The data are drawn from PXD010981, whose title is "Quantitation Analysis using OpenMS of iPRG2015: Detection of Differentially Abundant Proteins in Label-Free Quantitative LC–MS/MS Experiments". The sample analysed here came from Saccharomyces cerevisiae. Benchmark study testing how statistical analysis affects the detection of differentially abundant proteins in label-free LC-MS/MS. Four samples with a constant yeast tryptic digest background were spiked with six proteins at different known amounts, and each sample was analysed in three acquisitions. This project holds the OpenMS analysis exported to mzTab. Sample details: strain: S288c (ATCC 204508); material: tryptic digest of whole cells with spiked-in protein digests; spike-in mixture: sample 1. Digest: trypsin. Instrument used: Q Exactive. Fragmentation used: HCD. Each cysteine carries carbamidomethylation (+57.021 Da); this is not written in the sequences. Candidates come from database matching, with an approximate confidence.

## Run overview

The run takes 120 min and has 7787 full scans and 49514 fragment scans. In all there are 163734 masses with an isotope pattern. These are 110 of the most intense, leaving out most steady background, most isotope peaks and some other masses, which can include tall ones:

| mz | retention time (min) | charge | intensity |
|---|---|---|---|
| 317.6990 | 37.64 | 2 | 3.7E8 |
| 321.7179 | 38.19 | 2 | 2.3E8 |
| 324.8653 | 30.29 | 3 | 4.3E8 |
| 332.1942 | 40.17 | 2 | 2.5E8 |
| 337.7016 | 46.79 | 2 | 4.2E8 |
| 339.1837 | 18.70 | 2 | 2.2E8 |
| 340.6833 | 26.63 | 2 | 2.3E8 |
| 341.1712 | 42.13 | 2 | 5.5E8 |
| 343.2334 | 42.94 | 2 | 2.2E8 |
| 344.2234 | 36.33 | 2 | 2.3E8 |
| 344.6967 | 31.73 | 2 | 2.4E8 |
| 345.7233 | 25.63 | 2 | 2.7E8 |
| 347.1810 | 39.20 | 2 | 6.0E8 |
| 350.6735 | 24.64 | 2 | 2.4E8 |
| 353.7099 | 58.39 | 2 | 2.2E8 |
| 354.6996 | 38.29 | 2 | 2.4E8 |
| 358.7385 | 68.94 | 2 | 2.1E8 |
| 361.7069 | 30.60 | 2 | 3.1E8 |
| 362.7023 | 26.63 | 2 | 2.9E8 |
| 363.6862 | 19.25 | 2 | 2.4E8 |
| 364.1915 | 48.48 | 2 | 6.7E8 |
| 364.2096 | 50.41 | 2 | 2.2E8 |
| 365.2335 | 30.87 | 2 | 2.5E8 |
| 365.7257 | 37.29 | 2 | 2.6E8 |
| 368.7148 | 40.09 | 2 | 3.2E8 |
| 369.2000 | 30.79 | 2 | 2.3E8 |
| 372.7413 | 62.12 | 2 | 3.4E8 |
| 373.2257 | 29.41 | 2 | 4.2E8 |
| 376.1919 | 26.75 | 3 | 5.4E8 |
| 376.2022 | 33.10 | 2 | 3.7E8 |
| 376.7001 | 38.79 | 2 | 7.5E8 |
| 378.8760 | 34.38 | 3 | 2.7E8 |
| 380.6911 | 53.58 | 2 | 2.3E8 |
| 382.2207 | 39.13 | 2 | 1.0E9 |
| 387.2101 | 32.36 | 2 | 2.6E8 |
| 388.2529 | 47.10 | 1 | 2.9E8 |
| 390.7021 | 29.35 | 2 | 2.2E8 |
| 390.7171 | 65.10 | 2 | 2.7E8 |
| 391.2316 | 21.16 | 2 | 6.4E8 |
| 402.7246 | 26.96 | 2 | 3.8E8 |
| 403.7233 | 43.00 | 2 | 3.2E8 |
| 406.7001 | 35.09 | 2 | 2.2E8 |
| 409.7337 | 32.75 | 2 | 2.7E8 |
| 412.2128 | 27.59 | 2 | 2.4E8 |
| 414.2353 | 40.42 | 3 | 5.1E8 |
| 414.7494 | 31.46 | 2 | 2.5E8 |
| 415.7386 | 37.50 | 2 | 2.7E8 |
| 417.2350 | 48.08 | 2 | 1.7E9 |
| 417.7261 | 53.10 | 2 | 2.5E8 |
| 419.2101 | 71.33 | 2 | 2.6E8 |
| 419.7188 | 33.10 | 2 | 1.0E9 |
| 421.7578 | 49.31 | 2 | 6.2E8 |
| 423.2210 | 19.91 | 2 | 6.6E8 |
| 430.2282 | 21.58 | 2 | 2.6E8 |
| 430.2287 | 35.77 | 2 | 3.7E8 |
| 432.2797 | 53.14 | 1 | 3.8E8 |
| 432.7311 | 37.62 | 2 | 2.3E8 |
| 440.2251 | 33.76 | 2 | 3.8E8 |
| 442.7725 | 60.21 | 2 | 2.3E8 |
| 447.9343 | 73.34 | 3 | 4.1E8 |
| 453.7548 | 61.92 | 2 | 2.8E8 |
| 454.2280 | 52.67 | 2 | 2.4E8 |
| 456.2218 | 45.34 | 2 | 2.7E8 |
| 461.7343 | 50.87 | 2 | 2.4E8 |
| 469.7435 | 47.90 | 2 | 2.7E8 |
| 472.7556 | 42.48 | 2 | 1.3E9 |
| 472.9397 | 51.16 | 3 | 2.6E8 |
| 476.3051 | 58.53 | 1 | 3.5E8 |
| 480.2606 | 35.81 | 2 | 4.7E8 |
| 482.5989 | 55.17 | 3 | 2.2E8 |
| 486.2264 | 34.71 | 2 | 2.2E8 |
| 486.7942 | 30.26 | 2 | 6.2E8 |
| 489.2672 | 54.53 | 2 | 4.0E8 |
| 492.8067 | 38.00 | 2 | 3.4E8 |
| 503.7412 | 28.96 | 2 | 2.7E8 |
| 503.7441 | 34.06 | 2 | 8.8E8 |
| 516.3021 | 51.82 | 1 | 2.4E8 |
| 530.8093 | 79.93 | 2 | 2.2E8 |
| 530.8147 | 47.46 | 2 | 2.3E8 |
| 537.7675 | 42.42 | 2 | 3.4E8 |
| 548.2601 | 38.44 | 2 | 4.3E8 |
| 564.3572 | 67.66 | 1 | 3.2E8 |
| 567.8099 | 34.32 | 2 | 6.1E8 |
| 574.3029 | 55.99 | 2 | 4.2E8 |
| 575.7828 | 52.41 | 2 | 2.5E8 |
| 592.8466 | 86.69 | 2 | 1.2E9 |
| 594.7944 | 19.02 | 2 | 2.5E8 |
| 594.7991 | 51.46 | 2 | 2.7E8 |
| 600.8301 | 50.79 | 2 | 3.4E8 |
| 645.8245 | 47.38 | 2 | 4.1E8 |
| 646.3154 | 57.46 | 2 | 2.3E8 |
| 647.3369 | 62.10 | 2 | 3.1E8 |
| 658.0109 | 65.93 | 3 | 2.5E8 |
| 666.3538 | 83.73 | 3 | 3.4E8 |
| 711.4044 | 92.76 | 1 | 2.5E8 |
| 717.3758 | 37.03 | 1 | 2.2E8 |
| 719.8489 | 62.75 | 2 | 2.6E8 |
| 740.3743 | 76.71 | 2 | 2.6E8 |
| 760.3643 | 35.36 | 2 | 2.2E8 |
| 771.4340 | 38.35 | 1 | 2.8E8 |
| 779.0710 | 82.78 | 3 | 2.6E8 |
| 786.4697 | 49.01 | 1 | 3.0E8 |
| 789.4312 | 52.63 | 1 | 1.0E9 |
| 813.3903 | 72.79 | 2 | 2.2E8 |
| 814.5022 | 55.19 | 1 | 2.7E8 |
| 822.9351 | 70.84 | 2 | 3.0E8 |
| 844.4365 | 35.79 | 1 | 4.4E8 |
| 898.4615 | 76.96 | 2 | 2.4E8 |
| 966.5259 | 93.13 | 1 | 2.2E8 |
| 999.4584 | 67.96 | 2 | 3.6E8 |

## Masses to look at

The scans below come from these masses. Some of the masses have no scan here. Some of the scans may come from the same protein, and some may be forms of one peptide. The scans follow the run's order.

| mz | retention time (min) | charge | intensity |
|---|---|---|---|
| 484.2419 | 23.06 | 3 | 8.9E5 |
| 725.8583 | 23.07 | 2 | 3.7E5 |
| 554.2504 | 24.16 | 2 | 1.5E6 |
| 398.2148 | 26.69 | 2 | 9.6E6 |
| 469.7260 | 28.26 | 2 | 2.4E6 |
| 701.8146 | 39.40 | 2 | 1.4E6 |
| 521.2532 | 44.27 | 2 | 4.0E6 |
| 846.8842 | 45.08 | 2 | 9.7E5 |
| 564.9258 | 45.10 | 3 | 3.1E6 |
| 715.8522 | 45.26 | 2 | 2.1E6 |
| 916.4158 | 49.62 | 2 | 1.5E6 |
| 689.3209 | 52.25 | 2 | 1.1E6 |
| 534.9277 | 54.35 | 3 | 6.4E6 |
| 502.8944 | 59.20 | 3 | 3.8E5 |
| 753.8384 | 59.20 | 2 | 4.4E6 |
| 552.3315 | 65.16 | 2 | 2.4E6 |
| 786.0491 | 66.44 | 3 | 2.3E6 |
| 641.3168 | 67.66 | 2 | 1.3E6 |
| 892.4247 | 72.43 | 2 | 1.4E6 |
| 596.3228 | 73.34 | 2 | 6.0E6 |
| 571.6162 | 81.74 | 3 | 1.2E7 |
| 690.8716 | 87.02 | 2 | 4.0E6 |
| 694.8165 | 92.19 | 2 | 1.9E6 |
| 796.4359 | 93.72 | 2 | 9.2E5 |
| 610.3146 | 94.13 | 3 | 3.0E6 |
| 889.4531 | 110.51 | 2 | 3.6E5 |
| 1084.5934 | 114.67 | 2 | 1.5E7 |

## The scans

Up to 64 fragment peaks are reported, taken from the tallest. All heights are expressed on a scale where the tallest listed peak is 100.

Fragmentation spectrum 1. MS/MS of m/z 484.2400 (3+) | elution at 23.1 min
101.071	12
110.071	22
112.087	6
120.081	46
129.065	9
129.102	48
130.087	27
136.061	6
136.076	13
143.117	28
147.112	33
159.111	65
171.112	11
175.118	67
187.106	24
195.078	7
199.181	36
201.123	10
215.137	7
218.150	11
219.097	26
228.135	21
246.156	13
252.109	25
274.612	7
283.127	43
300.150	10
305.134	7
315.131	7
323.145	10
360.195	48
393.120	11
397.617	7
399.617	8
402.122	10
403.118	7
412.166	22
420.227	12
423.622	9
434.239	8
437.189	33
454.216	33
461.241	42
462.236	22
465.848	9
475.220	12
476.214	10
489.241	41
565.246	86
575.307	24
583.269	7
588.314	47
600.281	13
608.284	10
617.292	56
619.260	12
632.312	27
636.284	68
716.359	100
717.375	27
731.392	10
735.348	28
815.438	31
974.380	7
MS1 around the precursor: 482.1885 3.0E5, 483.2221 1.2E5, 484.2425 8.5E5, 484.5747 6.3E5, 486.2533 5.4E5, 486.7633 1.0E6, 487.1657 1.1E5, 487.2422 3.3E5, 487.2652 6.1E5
Annotated peaks: 101.071 imm(Q), 110.071 imm(H), 112.087 imm(R-NH3), 143.117 internal AV-CO, 171.112 internal AV, 175.118 y1, 219.097 b4++, 228.135 internal VQ, 252.109 b2, 274.612 b5-NH3++, 283.127 b5++, 300.150 y5-H2O++, 305.134 b3-H2O, 315.131 internal EAN, 323.145 b3, 360.195 y3, 437.189 b4, 489.241 y4, 565.246 b5, 600.281 y5-NH3, 608.284 a6, 617.292 y5, 619.260 b6-NH3, 636.284 b6, 716.359 y6, 735.348 b7, 815.438 y7
Proposed peptide: HNANQAVVQEANR (0.99)
Source protein: Peroxiredoxin DOT5 (DOT5, P40553)

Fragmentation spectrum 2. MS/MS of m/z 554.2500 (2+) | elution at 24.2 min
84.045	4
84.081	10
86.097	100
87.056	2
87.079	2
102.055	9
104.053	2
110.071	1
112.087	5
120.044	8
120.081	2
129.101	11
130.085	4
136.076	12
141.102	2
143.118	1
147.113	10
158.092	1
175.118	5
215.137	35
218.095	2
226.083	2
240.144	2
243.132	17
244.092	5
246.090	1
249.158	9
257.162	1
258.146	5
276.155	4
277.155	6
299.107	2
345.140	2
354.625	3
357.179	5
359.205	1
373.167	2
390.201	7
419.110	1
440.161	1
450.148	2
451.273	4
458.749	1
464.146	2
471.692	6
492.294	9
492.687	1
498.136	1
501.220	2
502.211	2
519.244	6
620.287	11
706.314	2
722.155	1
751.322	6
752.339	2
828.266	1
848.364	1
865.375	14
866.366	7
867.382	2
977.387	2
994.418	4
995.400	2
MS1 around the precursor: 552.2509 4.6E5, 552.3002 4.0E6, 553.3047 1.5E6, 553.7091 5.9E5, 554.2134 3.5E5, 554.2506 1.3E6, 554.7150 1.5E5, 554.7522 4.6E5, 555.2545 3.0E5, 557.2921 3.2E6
Annotated peaks: 84.045 imm(E-H2O), 84.081 imm(K-NH3), 86.097 imm(L/I), 87.056 imm(N), 102.055 imm(E), 104.053 imm(M), 129.101 y1-H2O, 130.085 y1-NH3, 147.113 y1, 215.137 a2, 218.095 internal NM-CO, 226.083 internal EN-H2O, 243.132 b2, 244.092 internal EN, 246.090 internal NM, 258.146 y2-H2O, 276.155 y2, 345.140 internal TEN, 357.179 b3, 373.167 y3-NH3, 390.201 y3, 502.211 y4-NH3, 519.244 y4, 620.287 y5, 751.322 y6, 865.375 y7, 977.387 y8-NH3, 994.418 y8
Proposed peptide: IENMTENEK (0.99)
Source protein: Transcriptional regulatory protein SIN3 (SIN3, P22579)

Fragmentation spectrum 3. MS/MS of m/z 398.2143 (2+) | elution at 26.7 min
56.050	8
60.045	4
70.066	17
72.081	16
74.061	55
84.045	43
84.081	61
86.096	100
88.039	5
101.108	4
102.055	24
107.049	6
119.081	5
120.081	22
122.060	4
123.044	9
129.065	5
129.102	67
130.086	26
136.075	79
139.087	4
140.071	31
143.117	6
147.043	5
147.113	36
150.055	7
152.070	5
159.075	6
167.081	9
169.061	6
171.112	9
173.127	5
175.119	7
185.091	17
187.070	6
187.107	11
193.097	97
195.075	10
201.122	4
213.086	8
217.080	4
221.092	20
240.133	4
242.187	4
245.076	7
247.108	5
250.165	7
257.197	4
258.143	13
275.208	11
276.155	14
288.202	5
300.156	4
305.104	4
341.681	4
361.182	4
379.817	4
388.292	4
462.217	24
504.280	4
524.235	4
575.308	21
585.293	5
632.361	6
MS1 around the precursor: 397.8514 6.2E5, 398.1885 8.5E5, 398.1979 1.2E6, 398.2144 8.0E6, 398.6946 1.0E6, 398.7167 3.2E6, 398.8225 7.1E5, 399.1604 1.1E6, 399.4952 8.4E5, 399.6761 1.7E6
Annotated peaks: -
Proposed peptide: none found

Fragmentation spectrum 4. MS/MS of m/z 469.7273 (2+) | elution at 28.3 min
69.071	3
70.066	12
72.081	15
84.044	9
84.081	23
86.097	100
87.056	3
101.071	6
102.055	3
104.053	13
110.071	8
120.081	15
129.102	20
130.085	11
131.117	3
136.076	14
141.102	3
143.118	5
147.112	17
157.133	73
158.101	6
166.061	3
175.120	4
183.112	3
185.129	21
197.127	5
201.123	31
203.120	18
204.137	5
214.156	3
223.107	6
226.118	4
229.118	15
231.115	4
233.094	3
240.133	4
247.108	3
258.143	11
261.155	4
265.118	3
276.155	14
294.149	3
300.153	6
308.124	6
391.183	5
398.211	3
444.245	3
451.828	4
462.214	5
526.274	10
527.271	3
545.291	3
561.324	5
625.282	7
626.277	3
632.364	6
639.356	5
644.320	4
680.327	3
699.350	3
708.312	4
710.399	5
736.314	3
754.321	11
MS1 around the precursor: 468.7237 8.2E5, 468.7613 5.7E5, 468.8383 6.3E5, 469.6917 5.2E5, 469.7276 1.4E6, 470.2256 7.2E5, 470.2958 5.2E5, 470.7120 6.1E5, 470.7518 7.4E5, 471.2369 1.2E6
Annotated peaks: 84.044 imm(E-H2O), 84.081 imm(K-NH3), 86.097 imm(L/I), 102.055 imm(E), 129.102 y1-H2O, 130.085 y1-NH3, 136.076 imm(Y), 147.112 y1, 157.133 a2, 185.129 b2, 258.143 y2-H2O, 276.155 y2, 391.183 y3, 462.214 y4, 625.282 y5, 736.314 y6-H2O, 754.321 y6
Proposed peptide: AIEYADEK (0.99)
Source protein: Delta-1-pyrroline-5-carboxylate dehydrogenase, mitochondrial (PUT2, P07275)
Further peaks fit a co-eluting peptide: DLAIGAHGGK/2 at m/z 469.75, with 229.118 b2, 261.155 y3, 300.153 b3, 398.211 y4, 526.274 y6, 639.356 y7

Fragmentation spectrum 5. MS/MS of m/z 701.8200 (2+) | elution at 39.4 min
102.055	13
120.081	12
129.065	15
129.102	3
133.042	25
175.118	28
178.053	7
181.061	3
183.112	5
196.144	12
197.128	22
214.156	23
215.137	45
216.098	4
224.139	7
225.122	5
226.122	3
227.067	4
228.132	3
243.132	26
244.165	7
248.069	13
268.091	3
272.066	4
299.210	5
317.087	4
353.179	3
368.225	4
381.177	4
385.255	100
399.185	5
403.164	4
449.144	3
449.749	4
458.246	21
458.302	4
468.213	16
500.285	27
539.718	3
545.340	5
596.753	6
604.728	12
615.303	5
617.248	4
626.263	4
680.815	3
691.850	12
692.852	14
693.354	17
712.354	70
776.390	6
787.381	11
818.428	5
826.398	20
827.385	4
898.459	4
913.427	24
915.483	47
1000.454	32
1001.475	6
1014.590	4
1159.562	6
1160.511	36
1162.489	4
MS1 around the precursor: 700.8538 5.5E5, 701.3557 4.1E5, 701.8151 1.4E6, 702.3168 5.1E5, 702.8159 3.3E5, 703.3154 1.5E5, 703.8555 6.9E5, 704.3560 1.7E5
Annotated peaks: 102.055 imm(E), 133.042 imm(C(cam)), 175.118 y1, 215.137 a2, 225.122 b2-H2O, 243.132 b2, 248.069 internal CS, 368.225 y3-NH3, 385.255 y3, 403.164 b3, 449.144 internal CSSN, 500.285 y4, 615.303 y5, 712.354 y6, 826.398 y7, 913.427 y8, 1000.454 y9, 1160.511 y10
Proposed peptide: IECSSNPDDPIR (0.90)
Source protein: Transcriptional regulatory protein SIN3 (SIN3, P22579)

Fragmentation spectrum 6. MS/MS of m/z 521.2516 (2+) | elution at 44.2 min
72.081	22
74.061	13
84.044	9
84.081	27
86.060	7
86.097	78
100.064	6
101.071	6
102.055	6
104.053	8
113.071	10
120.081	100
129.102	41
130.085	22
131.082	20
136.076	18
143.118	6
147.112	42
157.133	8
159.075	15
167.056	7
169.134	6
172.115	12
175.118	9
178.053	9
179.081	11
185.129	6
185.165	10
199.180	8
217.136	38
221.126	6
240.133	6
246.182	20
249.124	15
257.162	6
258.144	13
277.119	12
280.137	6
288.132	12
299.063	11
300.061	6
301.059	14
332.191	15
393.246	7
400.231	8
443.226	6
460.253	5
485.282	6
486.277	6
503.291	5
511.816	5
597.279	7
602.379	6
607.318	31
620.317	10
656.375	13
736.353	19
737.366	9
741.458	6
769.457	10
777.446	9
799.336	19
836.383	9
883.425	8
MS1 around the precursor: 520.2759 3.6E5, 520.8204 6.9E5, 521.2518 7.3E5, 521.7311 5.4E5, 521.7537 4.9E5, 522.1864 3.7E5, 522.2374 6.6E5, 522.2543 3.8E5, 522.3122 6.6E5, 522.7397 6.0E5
Annotated peaks: 74.061 imm(T), 84.044 imm(E-H2O), 84.081 imm(K-NH3), 101.071 imm(Q), 102.055 imm(E), 120.081 imm(F), 129.102 y1-H2O, 130.085 y1-NH3, 131.082 a2, 147.112 y1, 159.075 b2, 257.162 y2-H2O, 258.144 y2-NH3, 288.132 b3-H2O, 332.191 y3, 443.226 y4-NH3, 460.253 y4, 607.318 y5, 736.353 y6, 883.425 y7
Proposed peptide: GTFEFQGQK (0.99)
Source protein: Delta-1-pyrroline-5-carboxylate dehydrogenase, mitochondrial (PUT2, P07275)

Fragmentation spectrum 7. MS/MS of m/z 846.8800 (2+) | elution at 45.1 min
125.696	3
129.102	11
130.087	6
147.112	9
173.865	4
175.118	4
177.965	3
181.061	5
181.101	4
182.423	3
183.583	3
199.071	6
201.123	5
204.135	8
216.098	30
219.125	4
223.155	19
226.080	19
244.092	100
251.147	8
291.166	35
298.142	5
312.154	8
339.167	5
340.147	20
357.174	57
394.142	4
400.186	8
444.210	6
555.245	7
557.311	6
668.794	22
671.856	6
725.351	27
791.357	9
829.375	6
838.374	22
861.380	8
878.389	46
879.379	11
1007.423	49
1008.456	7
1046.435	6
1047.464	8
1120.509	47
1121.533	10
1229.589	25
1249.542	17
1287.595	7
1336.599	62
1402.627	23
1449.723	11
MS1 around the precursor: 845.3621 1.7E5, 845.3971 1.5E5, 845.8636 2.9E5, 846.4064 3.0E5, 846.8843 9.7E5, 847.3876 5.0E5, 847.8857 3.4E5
Annotated peaks: 129.102 y1-H2O, 130.087 y1-NH3, 147.112 y1, 201.123 internal LS, 204.135 y2, 216.098 a2, 226.080 b2-H2O, 244.092 b2, 291.166 y3, 339.167 b3-H2O, 340.147 b3-NH3, 357.174 b3, 444.210 b4, 555.245 b5-H2O, 668.794 y12++, 725.351 y13++, 791.357 y7, 838.374 precursor-NH3++, 861.380 y8-NH3, 878.389 y8, 1007.423 y9, 1120.509 y10, 1249.542 y11, 1287.595 b11, 1336.599 y12, 1402.627 b12
Proposed peptide: NELSELESNRDDSGK (0.90)
Source protein: Cu(2+) suppressing and bleomycin sensitive protein 1 (CUB1, Q08977)

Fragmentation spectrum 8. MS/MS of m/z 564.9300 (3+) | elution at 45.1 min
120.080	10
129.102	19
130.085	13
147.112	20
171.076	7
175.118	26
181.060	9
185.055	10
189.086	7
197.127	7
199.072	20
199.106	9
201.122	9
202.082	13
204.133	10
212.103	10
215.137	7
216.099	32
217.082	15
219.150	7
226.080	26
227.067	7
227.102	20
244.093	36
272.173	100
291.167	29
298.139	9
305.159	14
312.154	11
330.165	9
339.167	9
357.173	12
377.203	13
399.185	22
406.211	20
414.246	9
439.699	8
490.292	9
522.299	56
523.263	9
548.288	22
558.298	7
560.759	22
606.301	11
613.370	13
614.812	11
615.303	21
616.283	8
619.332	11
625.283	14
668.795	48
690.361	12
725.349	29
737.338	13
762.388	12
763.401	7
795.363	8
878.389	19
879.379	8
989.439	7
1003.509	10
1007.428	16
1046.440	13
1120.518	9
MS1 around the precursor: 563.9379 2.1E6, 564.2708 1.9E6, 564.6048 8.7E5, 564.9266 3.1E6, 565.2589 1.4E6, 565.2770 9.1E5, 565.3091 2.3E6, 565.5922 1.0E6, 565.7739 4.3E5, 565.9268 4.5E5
The same neutral mass as scan 7, at another charge and at about the same time. The peaks in common include scan 7's y1, y2, y3, y8, y9, y10, y12++ and y13++.
Annotated peaks: 129.102 y1-H2O, 130.085 y1-NH3, 147.112 y1, 204.133 y2, 216.099 a2, 226.080 b2-H2O, 227.067 b2-NH3, 244.093 b2, 291.167 y3, 330.165 y6-H2O++, 339.167 y6++, 357.173 b3, 439.699 y8++, 560.759 y10++, 616.283 y11-H2O++, 625.283 y11++, 668.795 y12++, 725.349 y13++, 878.389 y8, 989.439 y9-H2O, 1007.428 y9, 1120.518 y10
Proposed peptide: NELSELESNRDDSGK (0.90)
Source protein: Cu(2+) suppressing and bleomycin sensitive protein 1 (CUB1, Q08977)

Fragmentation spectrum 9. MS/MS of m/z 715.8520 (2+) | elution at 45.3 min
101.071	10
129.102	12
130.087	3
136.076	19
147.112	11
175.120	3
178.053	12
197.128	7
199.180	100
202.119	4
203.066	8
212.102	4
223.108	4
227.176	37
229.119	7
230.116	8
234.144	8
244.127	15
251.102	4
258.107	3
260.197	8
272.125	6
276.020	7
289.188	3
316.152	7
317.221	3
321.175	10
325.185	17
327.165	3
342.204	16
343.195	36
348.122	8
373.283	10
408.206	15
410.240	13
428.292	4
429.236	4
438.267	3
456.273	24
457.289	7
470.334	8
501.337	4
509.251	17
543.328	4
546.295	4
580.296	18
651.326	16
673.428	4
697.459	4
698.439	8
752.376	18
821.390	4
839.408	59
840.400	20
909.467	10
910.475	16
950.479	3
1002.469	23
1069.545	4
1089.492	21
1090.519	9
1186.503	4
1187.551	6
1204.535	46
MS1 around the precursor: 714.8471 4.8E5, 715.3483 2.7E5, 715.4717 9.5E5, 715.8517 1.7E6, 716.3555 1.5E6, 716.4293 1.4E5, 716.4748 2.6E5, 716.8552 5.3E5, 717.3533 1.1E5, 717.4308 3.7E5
Annotated peaks: 129.102 y1-H2O, 130.087 y1-NH3, 136.076 imm(Y), 147.112 y1, 199.180 a2, 203.066 internal DS, 223.108 internal SY-CO, 227.176 b2, 229.119 internal LD, 234.144 y2, 244.127 internal TAA, 251.102 internal SY, 316.152 internal LDS, 321.175 y3, 342.204 b3, 408.206 y4, 429.236 b4, 509.251 y5, 580.296 y6, 651.326 y7, 752.376 y8, 821.390 y9-H2O, 839.408 y9, 1002.469 y10, 1089.492 y11, 1186.503 y12-H2O, 1204.535 y12
Proposed peptide: LLDSYSTAATSSSK (0.99)
Source protein: Pre-mRNA polyadenylation factor FIP1 (FIP1, P45976)

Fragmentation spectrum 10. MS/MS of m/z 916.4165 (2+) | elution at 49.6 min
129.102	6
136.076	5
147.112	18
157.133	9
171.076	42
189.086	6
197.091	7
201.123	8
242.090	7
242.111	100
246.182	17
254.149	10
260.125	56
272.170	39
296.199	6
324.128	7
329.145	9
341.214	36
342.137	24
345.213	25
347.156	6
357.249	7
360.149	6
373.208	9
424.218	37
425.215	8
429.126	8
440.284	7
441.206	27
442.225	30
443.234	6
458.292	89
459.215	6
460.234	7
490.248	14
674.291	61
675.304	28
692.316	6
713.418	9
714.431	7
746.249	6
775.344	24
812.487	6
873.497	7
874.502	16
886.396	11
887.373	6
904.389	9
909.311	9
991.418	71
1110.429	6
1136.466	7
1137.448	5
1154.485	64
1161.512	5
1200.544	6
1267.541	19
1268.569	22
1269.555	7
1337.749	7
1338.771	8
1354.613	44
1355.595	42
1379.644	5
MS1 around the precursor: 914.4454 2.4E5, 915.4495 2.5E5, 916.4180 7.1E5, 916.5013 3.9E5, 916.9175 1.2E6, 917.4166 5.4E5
Annotated peaks: -
Proposed peptide: none found

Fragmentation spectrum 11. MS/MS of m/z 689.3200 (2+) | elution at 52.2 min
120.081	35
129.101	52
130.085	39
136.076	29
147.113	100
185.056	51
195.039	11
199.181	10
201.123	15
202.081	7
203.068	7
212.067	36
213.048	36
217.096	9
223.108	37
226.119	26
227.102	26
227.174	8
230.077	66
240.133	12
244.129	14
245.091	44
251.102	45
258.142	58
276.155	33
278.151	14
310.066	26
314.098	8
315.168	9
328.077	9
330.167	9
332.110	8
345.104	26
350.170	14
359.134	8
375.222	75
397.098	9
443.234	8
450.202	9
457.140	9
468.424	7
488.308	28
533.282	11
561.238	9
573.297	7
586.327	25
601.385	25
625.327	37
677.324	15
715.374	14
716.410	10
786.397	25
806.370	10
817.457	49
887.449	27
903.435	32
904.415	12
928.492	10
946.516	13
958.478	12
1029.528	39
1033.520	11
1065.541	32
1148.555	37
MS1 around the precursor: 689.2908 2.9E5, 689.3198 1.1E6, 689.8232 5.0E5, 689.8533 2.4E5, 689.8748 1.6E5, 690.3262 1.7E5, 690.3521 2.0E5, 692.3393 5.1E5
Annotated peaks: 129.101 y1-H2O, 130.085 y1-NH3, 147.113 y1, 199.181 internal LI-CO, 202.081 a2, 212.067 b2-H2O, 213.048 b2-NH3, 227.174 internal LI, 230.077 b2, 258.142 y2-H2O, 276.155 y2, 314.098 internal DSE-H2O, 328.077 b3-NH3, 330.167 internal TDL, 332.110 internal DSE, 345.104 b3, 375.222 y3, 488.308 y4, 601.385 y5, 716.410 y6, 817.457 y7, 928.492 y8-H2O, 946.516 y8, 1148.555 y10
Proposed peptide: DNDSETDLIVEK (0.99)
Source protein: YAP1-binding protein 1 (YBP1, P38315)

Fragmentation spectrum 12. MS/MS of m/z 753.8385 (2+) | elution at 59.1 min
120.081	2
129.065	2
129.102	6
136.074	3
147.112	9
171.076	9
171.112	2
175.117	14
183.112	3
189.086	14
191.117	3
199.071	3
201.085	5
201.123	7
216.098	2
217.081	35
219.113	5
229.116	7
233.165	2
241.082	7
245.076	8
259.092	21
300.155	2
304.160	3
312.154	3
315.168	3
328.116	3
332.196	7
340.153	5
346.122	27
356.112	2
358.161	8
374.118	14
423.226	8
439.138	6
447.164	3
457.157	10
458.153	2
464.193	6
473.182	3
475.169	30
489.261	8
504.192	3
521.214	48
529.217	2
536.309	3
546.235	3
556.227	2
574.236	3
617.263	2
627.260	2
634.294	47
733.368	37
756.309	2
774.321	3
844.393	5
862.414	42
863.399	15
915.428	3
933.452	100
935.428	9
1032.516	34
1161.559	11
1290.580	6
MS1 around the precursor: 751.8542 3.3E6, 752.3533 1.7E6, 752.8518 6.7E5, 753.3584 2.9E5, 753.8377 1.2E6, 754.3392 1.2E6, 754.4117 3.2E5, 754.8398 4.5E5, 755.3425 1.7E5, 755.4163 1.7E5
Annotated peaks: 171.112 internal VA, 175.117 y1, 189.086 a2, 199.071 b2-H2O, 217.081 b2, 241.082 internal EE-H2O, 245.076 internal DE, 259.092 internal EE, 300.155 internal EVA, 304.160 y2, 328.116 b3-H2O, 340.153 internal EEV-H2O, 346.122 b3, 356.112 internal DEE-H2O, 358.161 internal EEV, 374.118 internal DEE, 447.164 y3-NH3, 457.157 b4-H2O, 464.193 y3, 475.169 b4, 504.192 y4-NH3, 521.214 y4, 556.227 b5-H2O, 574.236 b5, 617.263 y5-NH3, 627.260 b6-H2O, 634.294 y5, 733.368 y6, 756.309 b7-H2O, 774.321 b7, 844.393 y7-H2O, 862.414 y7, 915.428 y8-H2O, 933.452 y8, 1032.516 y9, 1161.559 y10, 1290.580 y11
Proposed peptide: TDEEVAEVIGCER (0.99)
Source protein: Amidophosphoribosyltransferase (ADE4, P04046)

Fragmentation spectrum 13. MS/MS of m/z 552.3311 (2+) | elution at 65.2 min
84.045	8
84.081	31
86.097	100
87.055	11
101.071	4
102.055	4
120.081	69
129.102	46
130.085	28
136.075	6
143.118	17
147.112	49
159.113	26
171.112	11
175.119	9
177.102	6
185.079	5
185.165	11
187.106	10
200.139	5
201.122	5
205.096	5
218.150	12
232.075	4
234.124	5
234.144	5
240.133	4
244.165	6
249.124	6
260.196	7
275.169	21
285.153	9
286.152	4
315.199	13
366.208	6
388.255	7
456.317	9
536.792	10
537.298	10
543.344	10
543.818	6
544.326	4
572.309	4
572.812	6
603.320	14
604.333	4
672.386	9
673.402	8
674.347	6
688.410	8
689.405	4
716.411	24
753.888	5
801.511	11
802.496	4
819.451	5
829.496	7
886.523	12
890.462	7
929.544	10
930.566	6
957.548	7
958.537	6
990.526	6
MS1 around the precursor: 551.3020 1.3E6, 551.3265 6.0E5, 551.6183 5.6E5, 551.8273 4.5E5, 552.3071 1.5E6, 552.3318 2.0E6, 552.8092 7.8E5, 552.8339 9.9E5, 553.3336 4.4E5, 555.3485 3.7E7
Annotated peaks: 84.045 imm(E-H2O), 84.081 imm(K-NH3), 86.097 imm(L/I), 102.055 imm(E), 120.081 imm(F), 129.102 y1-H2O, 130.085 y1-NH3, 143.118 internal IG-CO, 147.112 y1, 171.112 internal IG, 200.139 y2-H2O, 201.122 y2-NH3, 218.150 y2, 275.169 y3, 286.152 b2, 388.255 y4, 543.818 precursor-NH3++, 603.320 b5, 688.410 a6, 716.411 b6, 829.496 b7, 886.523 b8, 929.544 y9-H2O, 957.548 b9
Proposed peptide: REFIGLLGAK (0.99)
Source protein: Peroxiredoxin DOT5 (DOT5, P40553)

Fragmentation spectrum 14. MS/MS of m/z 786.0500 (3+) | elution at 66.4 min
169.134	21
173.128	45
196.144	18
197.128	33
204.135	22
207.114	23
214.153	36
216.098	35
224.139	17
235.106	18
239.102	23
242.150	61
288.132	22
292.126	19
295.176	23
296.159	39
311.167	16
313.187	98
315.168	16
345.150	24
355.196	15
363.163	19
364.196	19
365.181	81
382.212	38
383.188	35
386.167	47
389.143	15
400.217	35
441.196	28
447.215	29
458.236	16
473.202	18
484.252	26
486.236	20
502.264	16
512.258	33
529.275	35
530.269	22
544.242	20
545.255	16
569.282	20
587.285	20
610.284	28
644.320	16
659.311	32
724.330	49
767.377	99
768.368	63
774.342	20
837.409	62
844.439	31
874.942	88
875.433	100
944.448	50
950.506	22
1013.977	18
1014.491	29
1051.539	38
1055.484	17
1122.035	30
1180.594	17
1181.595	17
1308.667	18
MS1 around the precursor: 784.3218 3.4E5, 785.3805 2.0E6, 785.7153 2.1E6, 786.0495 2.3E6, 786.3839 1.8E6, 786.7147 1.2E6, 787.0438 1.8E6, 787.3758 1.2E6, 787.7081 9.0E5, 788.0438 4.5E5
Annotated peaks: 173.128 a2, 204.135 y2, 311.167 b3-H2O, 315.168 y3-H2O, 441.196 internal DPVE, 447.215 y4, 610.284 y5, 724.330 y6, 768.368 y13-NH3++, 837.409 y7, 874.942 y15++, 950.506 y8, 1013.977 y17++, 1051.539 y9, 1180.594 y10, 1181.595 y10 13C, 1308.667 y11
Proposed peptide: ISQYDPVEDKETILNYNEGK selected as M+1 (0.98)
Source protein: Protein AST1 (AST1, P35183)

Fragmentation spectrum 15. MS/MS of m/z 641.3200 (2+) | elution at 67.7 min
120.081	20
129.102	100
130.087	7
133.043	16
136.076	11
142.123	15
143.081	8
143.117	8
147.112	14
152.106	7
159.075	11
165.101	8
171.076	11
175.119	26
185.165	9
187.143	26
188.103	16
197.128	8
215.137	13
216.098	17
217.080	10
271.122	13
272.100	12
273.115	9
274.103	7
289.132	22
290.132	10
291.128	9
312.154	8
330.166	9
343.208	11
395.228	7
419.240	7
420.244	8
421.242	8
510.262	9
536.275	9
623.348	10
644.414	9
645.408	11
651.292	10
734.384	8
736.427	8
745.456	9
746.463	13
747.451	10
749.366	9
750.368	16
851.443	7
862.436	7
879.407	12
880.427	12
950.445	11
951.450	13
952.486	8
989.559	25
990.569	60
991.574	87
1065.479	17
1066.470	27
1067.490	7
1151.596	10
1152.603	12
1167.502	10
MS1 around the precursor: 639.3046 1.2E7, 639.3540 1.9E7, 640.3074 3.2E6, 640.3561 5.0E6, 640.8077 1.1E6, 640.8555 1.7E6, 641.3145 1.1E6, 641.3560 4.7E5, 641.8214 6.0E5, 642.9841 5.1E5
Annotated peaks: 120.081 imm(F), 129.102 y1-H2O, 130.087 y1-NH3, 147.112 y1, 188.103 a2, 216.098 b2, 395.228 y3, 510.262 y4, 623.348 y5, 736.427 y6, 851.443 y7, 952.486 y8
Proposed peptide: NTNTDIIDTFK (0.90)
Source protein: Riboflavin kinase (FMN1, Q03778)

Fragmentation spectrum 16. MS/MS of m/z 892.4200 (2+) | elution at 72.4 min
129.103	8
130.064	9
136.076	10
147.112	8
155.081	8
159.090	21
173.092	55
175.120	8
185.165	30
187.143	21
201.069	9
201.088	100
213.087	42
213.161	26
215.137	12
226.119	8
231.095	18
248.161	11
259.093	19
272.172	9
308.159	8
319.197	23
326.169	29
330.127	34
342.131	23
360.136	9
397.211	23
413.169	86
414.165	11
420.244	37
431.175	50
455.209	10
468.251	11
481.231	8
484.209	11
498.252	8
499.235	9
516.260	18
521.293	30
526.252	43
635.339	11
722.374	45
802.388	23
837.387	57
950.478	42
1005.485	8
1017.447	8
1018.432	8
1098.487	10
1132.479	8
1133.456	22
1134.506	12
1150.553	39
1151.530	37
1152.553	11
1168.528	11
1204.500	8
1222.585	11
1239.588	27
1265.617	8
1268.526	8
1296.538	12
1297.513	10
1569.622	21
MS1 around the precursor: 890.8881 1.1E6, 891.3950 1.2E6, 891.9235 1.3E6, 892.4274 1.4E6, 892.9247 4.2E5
Annotated peaks: -
Proposed peptide: no peptide assigned

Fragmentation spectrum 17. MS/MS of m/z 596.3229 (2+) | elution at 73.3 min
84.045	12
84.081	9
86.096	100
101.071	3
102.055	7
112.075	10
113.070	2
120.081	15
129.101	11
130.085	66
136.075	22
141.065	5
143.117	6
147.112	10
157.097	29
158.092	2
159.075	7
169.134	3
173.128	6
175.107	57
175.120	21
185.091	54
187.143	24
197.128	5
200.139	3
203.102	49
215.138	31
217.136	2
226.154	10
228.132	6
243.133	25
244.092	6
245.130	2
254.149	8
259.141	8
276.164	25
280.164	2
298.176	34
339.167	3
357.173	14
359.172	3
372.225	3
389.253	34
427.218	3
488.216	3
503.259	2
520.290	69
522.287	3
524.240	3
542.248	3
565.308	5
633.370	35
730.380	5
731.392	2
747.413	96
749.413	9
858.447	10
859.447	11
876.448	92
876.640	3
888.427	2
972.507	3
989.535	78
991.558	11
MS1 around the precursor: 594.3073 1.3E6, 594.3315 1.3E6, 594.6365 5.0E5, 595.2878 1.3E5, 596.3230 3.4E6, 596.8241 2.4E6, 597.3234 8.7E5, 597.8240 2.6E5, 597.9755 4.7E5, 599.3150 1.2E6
Annotated peaks: 84.045 imm(E-H2O), 86.096 imm(L/I), 102.055 imm(E), 158.092 y1-NH3, 175.107 a2, 175.120 y1, 185.091 b2-H2O, 187.143 internal TL-CO, 197.128 internal TL-H2O, 200.139 internal NL-CO, 203.102 b2, 215.138 internal TL, 217.136 internal LM-CO, 228.132 internal NL, 243.133 internal LE, 244.092 internal EN, 245.130 internal LM, 259.141 y2-NH3, 276.164 y2, 298.176 b3-H2O, 357.173 internal LEN, 359.172 internal NLM, 372.225 y3-NH3, 389.253 y3, 427.218 b4-H2O, 488.216 internal ENLM, 503.259 y4-NH3, 520.290 y4, 542.248 b5-NH3, 633.370 y5, 730.380 y6-NH3, 747.413 y6, 858.447 y7-H2O, 876.448 y7, 972.507 y8-NH3, 989.535 y8
Proposed peptide: TTLENLMITR (0.99)
Source protein: Cu(2+) suppressing and bleomycin sensitive protein 1 (CUB1, Q08977)

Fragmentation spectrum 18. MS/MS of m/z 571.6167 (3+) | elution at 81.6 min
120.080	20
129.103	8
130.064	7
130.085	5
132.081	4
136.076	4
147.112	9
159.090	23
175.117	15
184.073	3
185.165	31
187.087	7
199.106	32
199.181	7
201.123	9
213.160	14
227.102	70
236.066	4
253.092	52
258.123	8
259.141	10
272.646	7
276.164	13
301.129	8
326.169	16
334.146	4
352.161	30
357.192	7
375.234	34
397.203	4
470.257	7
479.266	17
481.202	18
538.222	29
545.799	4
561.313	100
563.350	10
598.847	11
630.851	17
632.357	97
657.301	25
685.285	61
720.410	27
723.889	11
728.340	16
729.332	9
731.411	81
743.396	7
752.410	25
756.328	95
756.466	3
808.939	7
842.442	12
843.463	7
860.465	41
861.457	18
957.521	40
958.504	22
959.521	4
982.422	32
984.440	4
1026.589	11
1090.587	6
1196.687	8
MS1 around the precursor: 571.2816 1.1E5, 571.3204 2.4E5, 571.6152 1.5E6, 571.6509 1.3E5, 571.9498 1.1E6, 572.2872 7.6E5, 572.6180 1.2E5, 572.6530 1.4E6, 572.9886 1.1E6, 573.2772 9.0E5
Annotated peaks: 120.080 imm(F), 159.090 imm(W), 175.117 y1, 199.106 internal PE-CO, 201.123 internal VT, 227.102 internal PE, 253.092 b2, 258.123 internal AW, 259.141 y2-NH3, 272.646 y4-NH3++, 276.164 y2, 326.169 internal PEV, 334.146 b3-H2O, 352.161 b3, 357.192 internal VAW, 375.234 y3, 397.203 internal APEV, 470.257 y8-H2O++, 479.266 y8++, 481.202 b4, 538.222 b5, 561.313 y4, 632.357 y5, 657.301 a6, 685.285 b6, 731.411 y6, 756.328 b7, 842.442 y7-H2O, 860.465 y7, 957.521 y8, 982.422 b9
Proposed peptide: DHVEGFAPEVAWVTR (0.99)
Source protein: Putative proline--tRNA ligase YHR020W (YHR020W, P38708)

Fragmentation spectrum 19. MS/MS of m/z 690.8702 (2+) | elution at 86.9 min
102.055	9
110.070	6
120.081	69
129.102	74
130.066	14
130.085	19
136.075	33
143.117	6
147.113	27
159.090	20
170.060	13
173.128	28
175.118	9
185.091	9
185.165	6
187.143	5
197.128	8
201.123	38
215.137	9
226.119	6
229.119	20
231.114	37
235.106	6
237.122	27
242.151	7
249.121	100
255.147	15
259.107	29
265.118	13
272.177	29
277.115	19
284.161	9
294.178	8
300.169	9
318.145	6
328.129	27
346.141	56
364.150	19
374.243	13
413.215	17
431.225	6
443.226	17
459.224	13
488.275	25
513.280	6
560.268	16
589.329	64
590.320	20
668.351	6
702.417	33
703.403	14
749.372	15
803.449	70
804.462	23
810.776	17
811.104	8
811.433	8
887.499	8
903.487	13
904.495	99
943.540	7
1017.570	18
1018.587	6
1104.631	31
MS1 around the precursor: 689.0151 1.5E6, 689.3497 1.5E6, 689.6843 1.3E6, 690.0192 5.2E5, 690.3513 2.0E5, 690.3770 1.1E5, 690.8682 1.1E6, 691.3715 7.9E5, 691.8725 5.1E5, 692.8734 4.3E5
Annotated peaks: 102.055 a1, 120.081 imm(F), 129.102 y1-H2O, 130.085 y1-NH3, 147.113 y1, 173.128 internal SL-CO, 187.143 internal LT-CO, 197.128 internal LT-H2O, 201.123 internal SL, 215.137 internal LT, 235.106 internal FS, 249.121 a2, 259.107 b2-H2O, 277.115 b2, 346.141 b3-H2O, 364.150 b3, 374.243 y3, 443.226 internal LTNN, 459.224 b4-H2O, 488.275 y4, 560.268 b5-H2O, 589.329 y5, 702.417 y6, 803.449 y7, 887.499 y8-NH3, 904.495 y8, 1104.631 y10
Proposed peptide: EFSLTTLTNNIK (0.99)
Source protein: Proteasome-interacting protein CIC1 (CIC1, P38779)

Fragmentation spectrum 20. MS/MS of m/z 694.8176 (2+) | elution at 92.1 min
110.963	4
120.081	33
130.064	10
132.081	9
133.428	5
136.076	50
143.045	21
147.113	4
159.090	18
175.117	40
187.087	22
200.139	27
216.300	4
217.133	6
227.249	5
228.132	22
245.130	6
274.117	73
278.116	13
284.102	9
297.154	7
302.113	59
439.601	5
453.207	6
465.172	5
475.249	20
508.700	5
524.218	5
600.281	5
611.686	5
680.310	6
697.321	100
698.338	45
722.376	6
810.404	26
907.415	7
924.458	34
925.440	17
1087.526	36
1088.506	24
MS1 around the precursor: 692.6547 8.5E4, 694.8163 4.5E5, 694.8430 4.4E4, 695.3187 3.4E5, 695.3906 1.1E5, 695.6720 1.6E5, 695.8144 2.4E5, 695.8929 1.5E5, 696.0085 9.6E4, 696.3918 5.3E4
Annotated peaks: 120.081 imm(F), 136.076 imm(Y), 159.090 imm(W), 175.117 y1, 200.139 internal NL-CO, 228.132 internal NL, 274.117 a2, 284.102 b2-H2O, 302.113 b2, 453.207 y3, 465.172 b3, 600.281 y4, 680.310 y5-NH3, 697.321 y5, 810.404 y6, 907.415 y7-NH3, 924.458 y7, 1087.526 y8
Proposed peptide: DWYNLPFYDR (0.99)
Source protein: Delta-1-pyrroline-5-carboxylate dehydrogenase, mitochondrial (PUT2, P07275)

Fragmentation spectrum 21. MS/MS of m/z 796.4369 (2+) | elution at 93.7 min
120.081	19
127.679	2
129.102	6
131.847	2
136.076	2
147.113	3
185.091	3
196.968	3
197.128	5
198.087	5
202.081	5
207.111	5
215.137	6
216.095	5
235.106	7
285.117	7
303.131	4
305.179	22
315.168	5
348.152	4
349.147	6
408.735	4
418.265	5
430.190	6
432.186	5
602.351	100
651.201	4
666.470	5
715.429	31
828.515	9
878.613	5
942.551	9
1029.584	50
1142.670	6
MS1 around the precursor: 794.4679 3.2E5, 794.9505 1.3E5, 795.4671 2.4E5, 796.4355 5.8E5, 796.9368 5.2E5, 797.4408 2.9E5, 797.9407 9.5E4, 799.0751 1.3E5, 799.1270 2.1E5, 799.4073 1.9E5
Annotated peaks: 120.081 imm(F), 129.102 y1-H2O, 147.113 y1, 185.091 internal PS, 197.128 internal TL-H2O, 198.087 internal NT-H2O, 202.081 internal SN, 207.111 a2, 215.137 internal TL, 216.095 internal NT, 235.106 b2, 305.179 y3, 349.147 b3, 418.265 y4, 432.186 b4-H2O, 602.351 y6, 715.429 y7, 828.515 y8, 942.551 y9, 1029.584 y10, 1142.670 y11
Proposed peptide: FSNTLSNLLPSISAK (0.99)
Source protein: Protein JSN1 (JSN1, P47135)

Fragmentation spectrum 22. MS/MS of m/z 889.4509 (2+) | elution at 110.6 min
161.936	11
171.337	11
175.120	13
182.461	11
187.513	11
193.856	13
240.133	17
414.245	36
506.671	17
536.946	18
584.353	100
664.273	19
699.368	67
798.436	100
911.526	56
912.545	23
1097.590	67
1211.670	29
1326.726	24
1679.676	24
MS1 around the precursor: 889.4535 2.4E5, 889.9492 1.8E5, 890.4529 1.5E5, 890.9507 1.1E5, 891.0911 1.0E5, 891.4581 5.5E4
Annotated peaks: 175.120 y1, 240.133 internal PAA, 414.245 y4, 584.353 y6, 664.273 b6-NH3, 699.368 y7, 798.436 y8, 911.526 y9, 1097.590 y10, 1211.670 y11
Proposed peptide: SGFFQNWLVDGLPAAR (0.99)
Source protein: Transmembrane 9 superfamily member 2 (TMN2, Q04562)

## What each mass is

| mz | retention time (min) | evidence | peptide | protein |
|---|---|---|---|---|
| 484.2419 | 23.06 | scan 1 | HNANQAVVQEANR | DOT5 |
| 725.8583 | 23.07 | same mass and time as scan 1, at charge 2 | HNANQAVVQEANR | DOT5 |
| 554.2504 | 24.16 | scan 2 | IENMTENEK | SIN3 |
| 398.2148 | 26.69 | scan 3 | unlabelled | - |
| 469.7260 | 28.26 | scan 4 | AIEYADEK | PUT2 |
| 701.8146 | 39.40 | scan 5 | IECSSNPDDPIR | SIN3 |
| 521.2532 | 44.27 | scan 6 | GTFEFQGQK | PUT2 |
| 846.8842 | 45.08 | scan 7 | NELSELESNRDDSGK | CUB1 |
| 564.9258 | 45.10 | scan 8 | NELSELESNRDDSGK | CUB1 |
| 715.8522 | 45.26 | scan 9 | LLDSYSTAATSSSK | FIP1 |
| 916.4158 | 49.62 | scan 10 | unlabelled | - |
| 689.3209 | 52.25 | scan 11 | DNDSETDLIVEK | YBP1 |
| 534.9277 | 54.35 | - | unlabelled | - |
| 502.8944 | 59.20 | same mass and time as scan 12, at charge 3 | TDEEVAEVIGCER | ADE4 |
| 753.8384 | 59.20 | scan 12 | TDEEVAEVIGCER | ADE4 |
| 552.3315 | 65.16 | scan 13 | REFIGLLGAK | DOT5 |
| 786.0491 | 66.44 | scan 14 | ISQYDPVEDKETILNYNEGK selected as M+1 | AST1 |
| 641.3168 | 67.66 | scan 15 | NTNTDIIDTFK | FMN1 |
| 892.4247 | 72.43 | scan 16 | unlabelled | - |
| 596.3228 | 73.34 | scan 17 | TTLENLMITR | CUB1 |
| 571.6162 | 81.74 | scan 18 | DHVEGFAPEVAWVTR | YHR020W |
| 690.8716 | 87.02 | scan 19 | EFSLTTLTNNIK | CIC1 |
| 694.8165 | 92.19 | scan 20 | DWYNLPFYDR | PUT2 |
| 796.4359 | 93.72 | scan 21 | FSNTLSNLLPSISAK | JSN1 |
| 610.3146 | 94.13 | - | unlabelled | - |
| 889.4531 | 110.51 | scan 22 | SGFFQNWLVDGLPAAR | TMN2 |
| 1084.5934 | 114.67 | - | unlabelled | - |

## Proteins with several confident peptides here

- Scans 1 and 13: 2 peptides of Peroxiredoxin DOT5 (DOT5, P40553). These scans cover residues 44-56 and 157-166 of its 215 residues.
- Scans 2 and 5: 2 peptides of Transcriptional regulatory protein SIN3 (SIN3, P22579). These scans cover residues 290-301 and 838-846 of its 1536 residues.
- Scans 4, 6 and 20: 3 peptides of Delta-1-pyrroline-5-carboxylate dehydrogenase, mitochondrial (PUT2, P07275). These scans cover residues 115-124, 342-350 and 500-507 of its 575 residues.
- Scans 7, 8 and 17: 2 peptides of Cu(2+) suppressing and bleomycin sensitive protein 1 (CUB1, Q08977). These scans cover residues 286-300 and 357-366 of its 551 residues.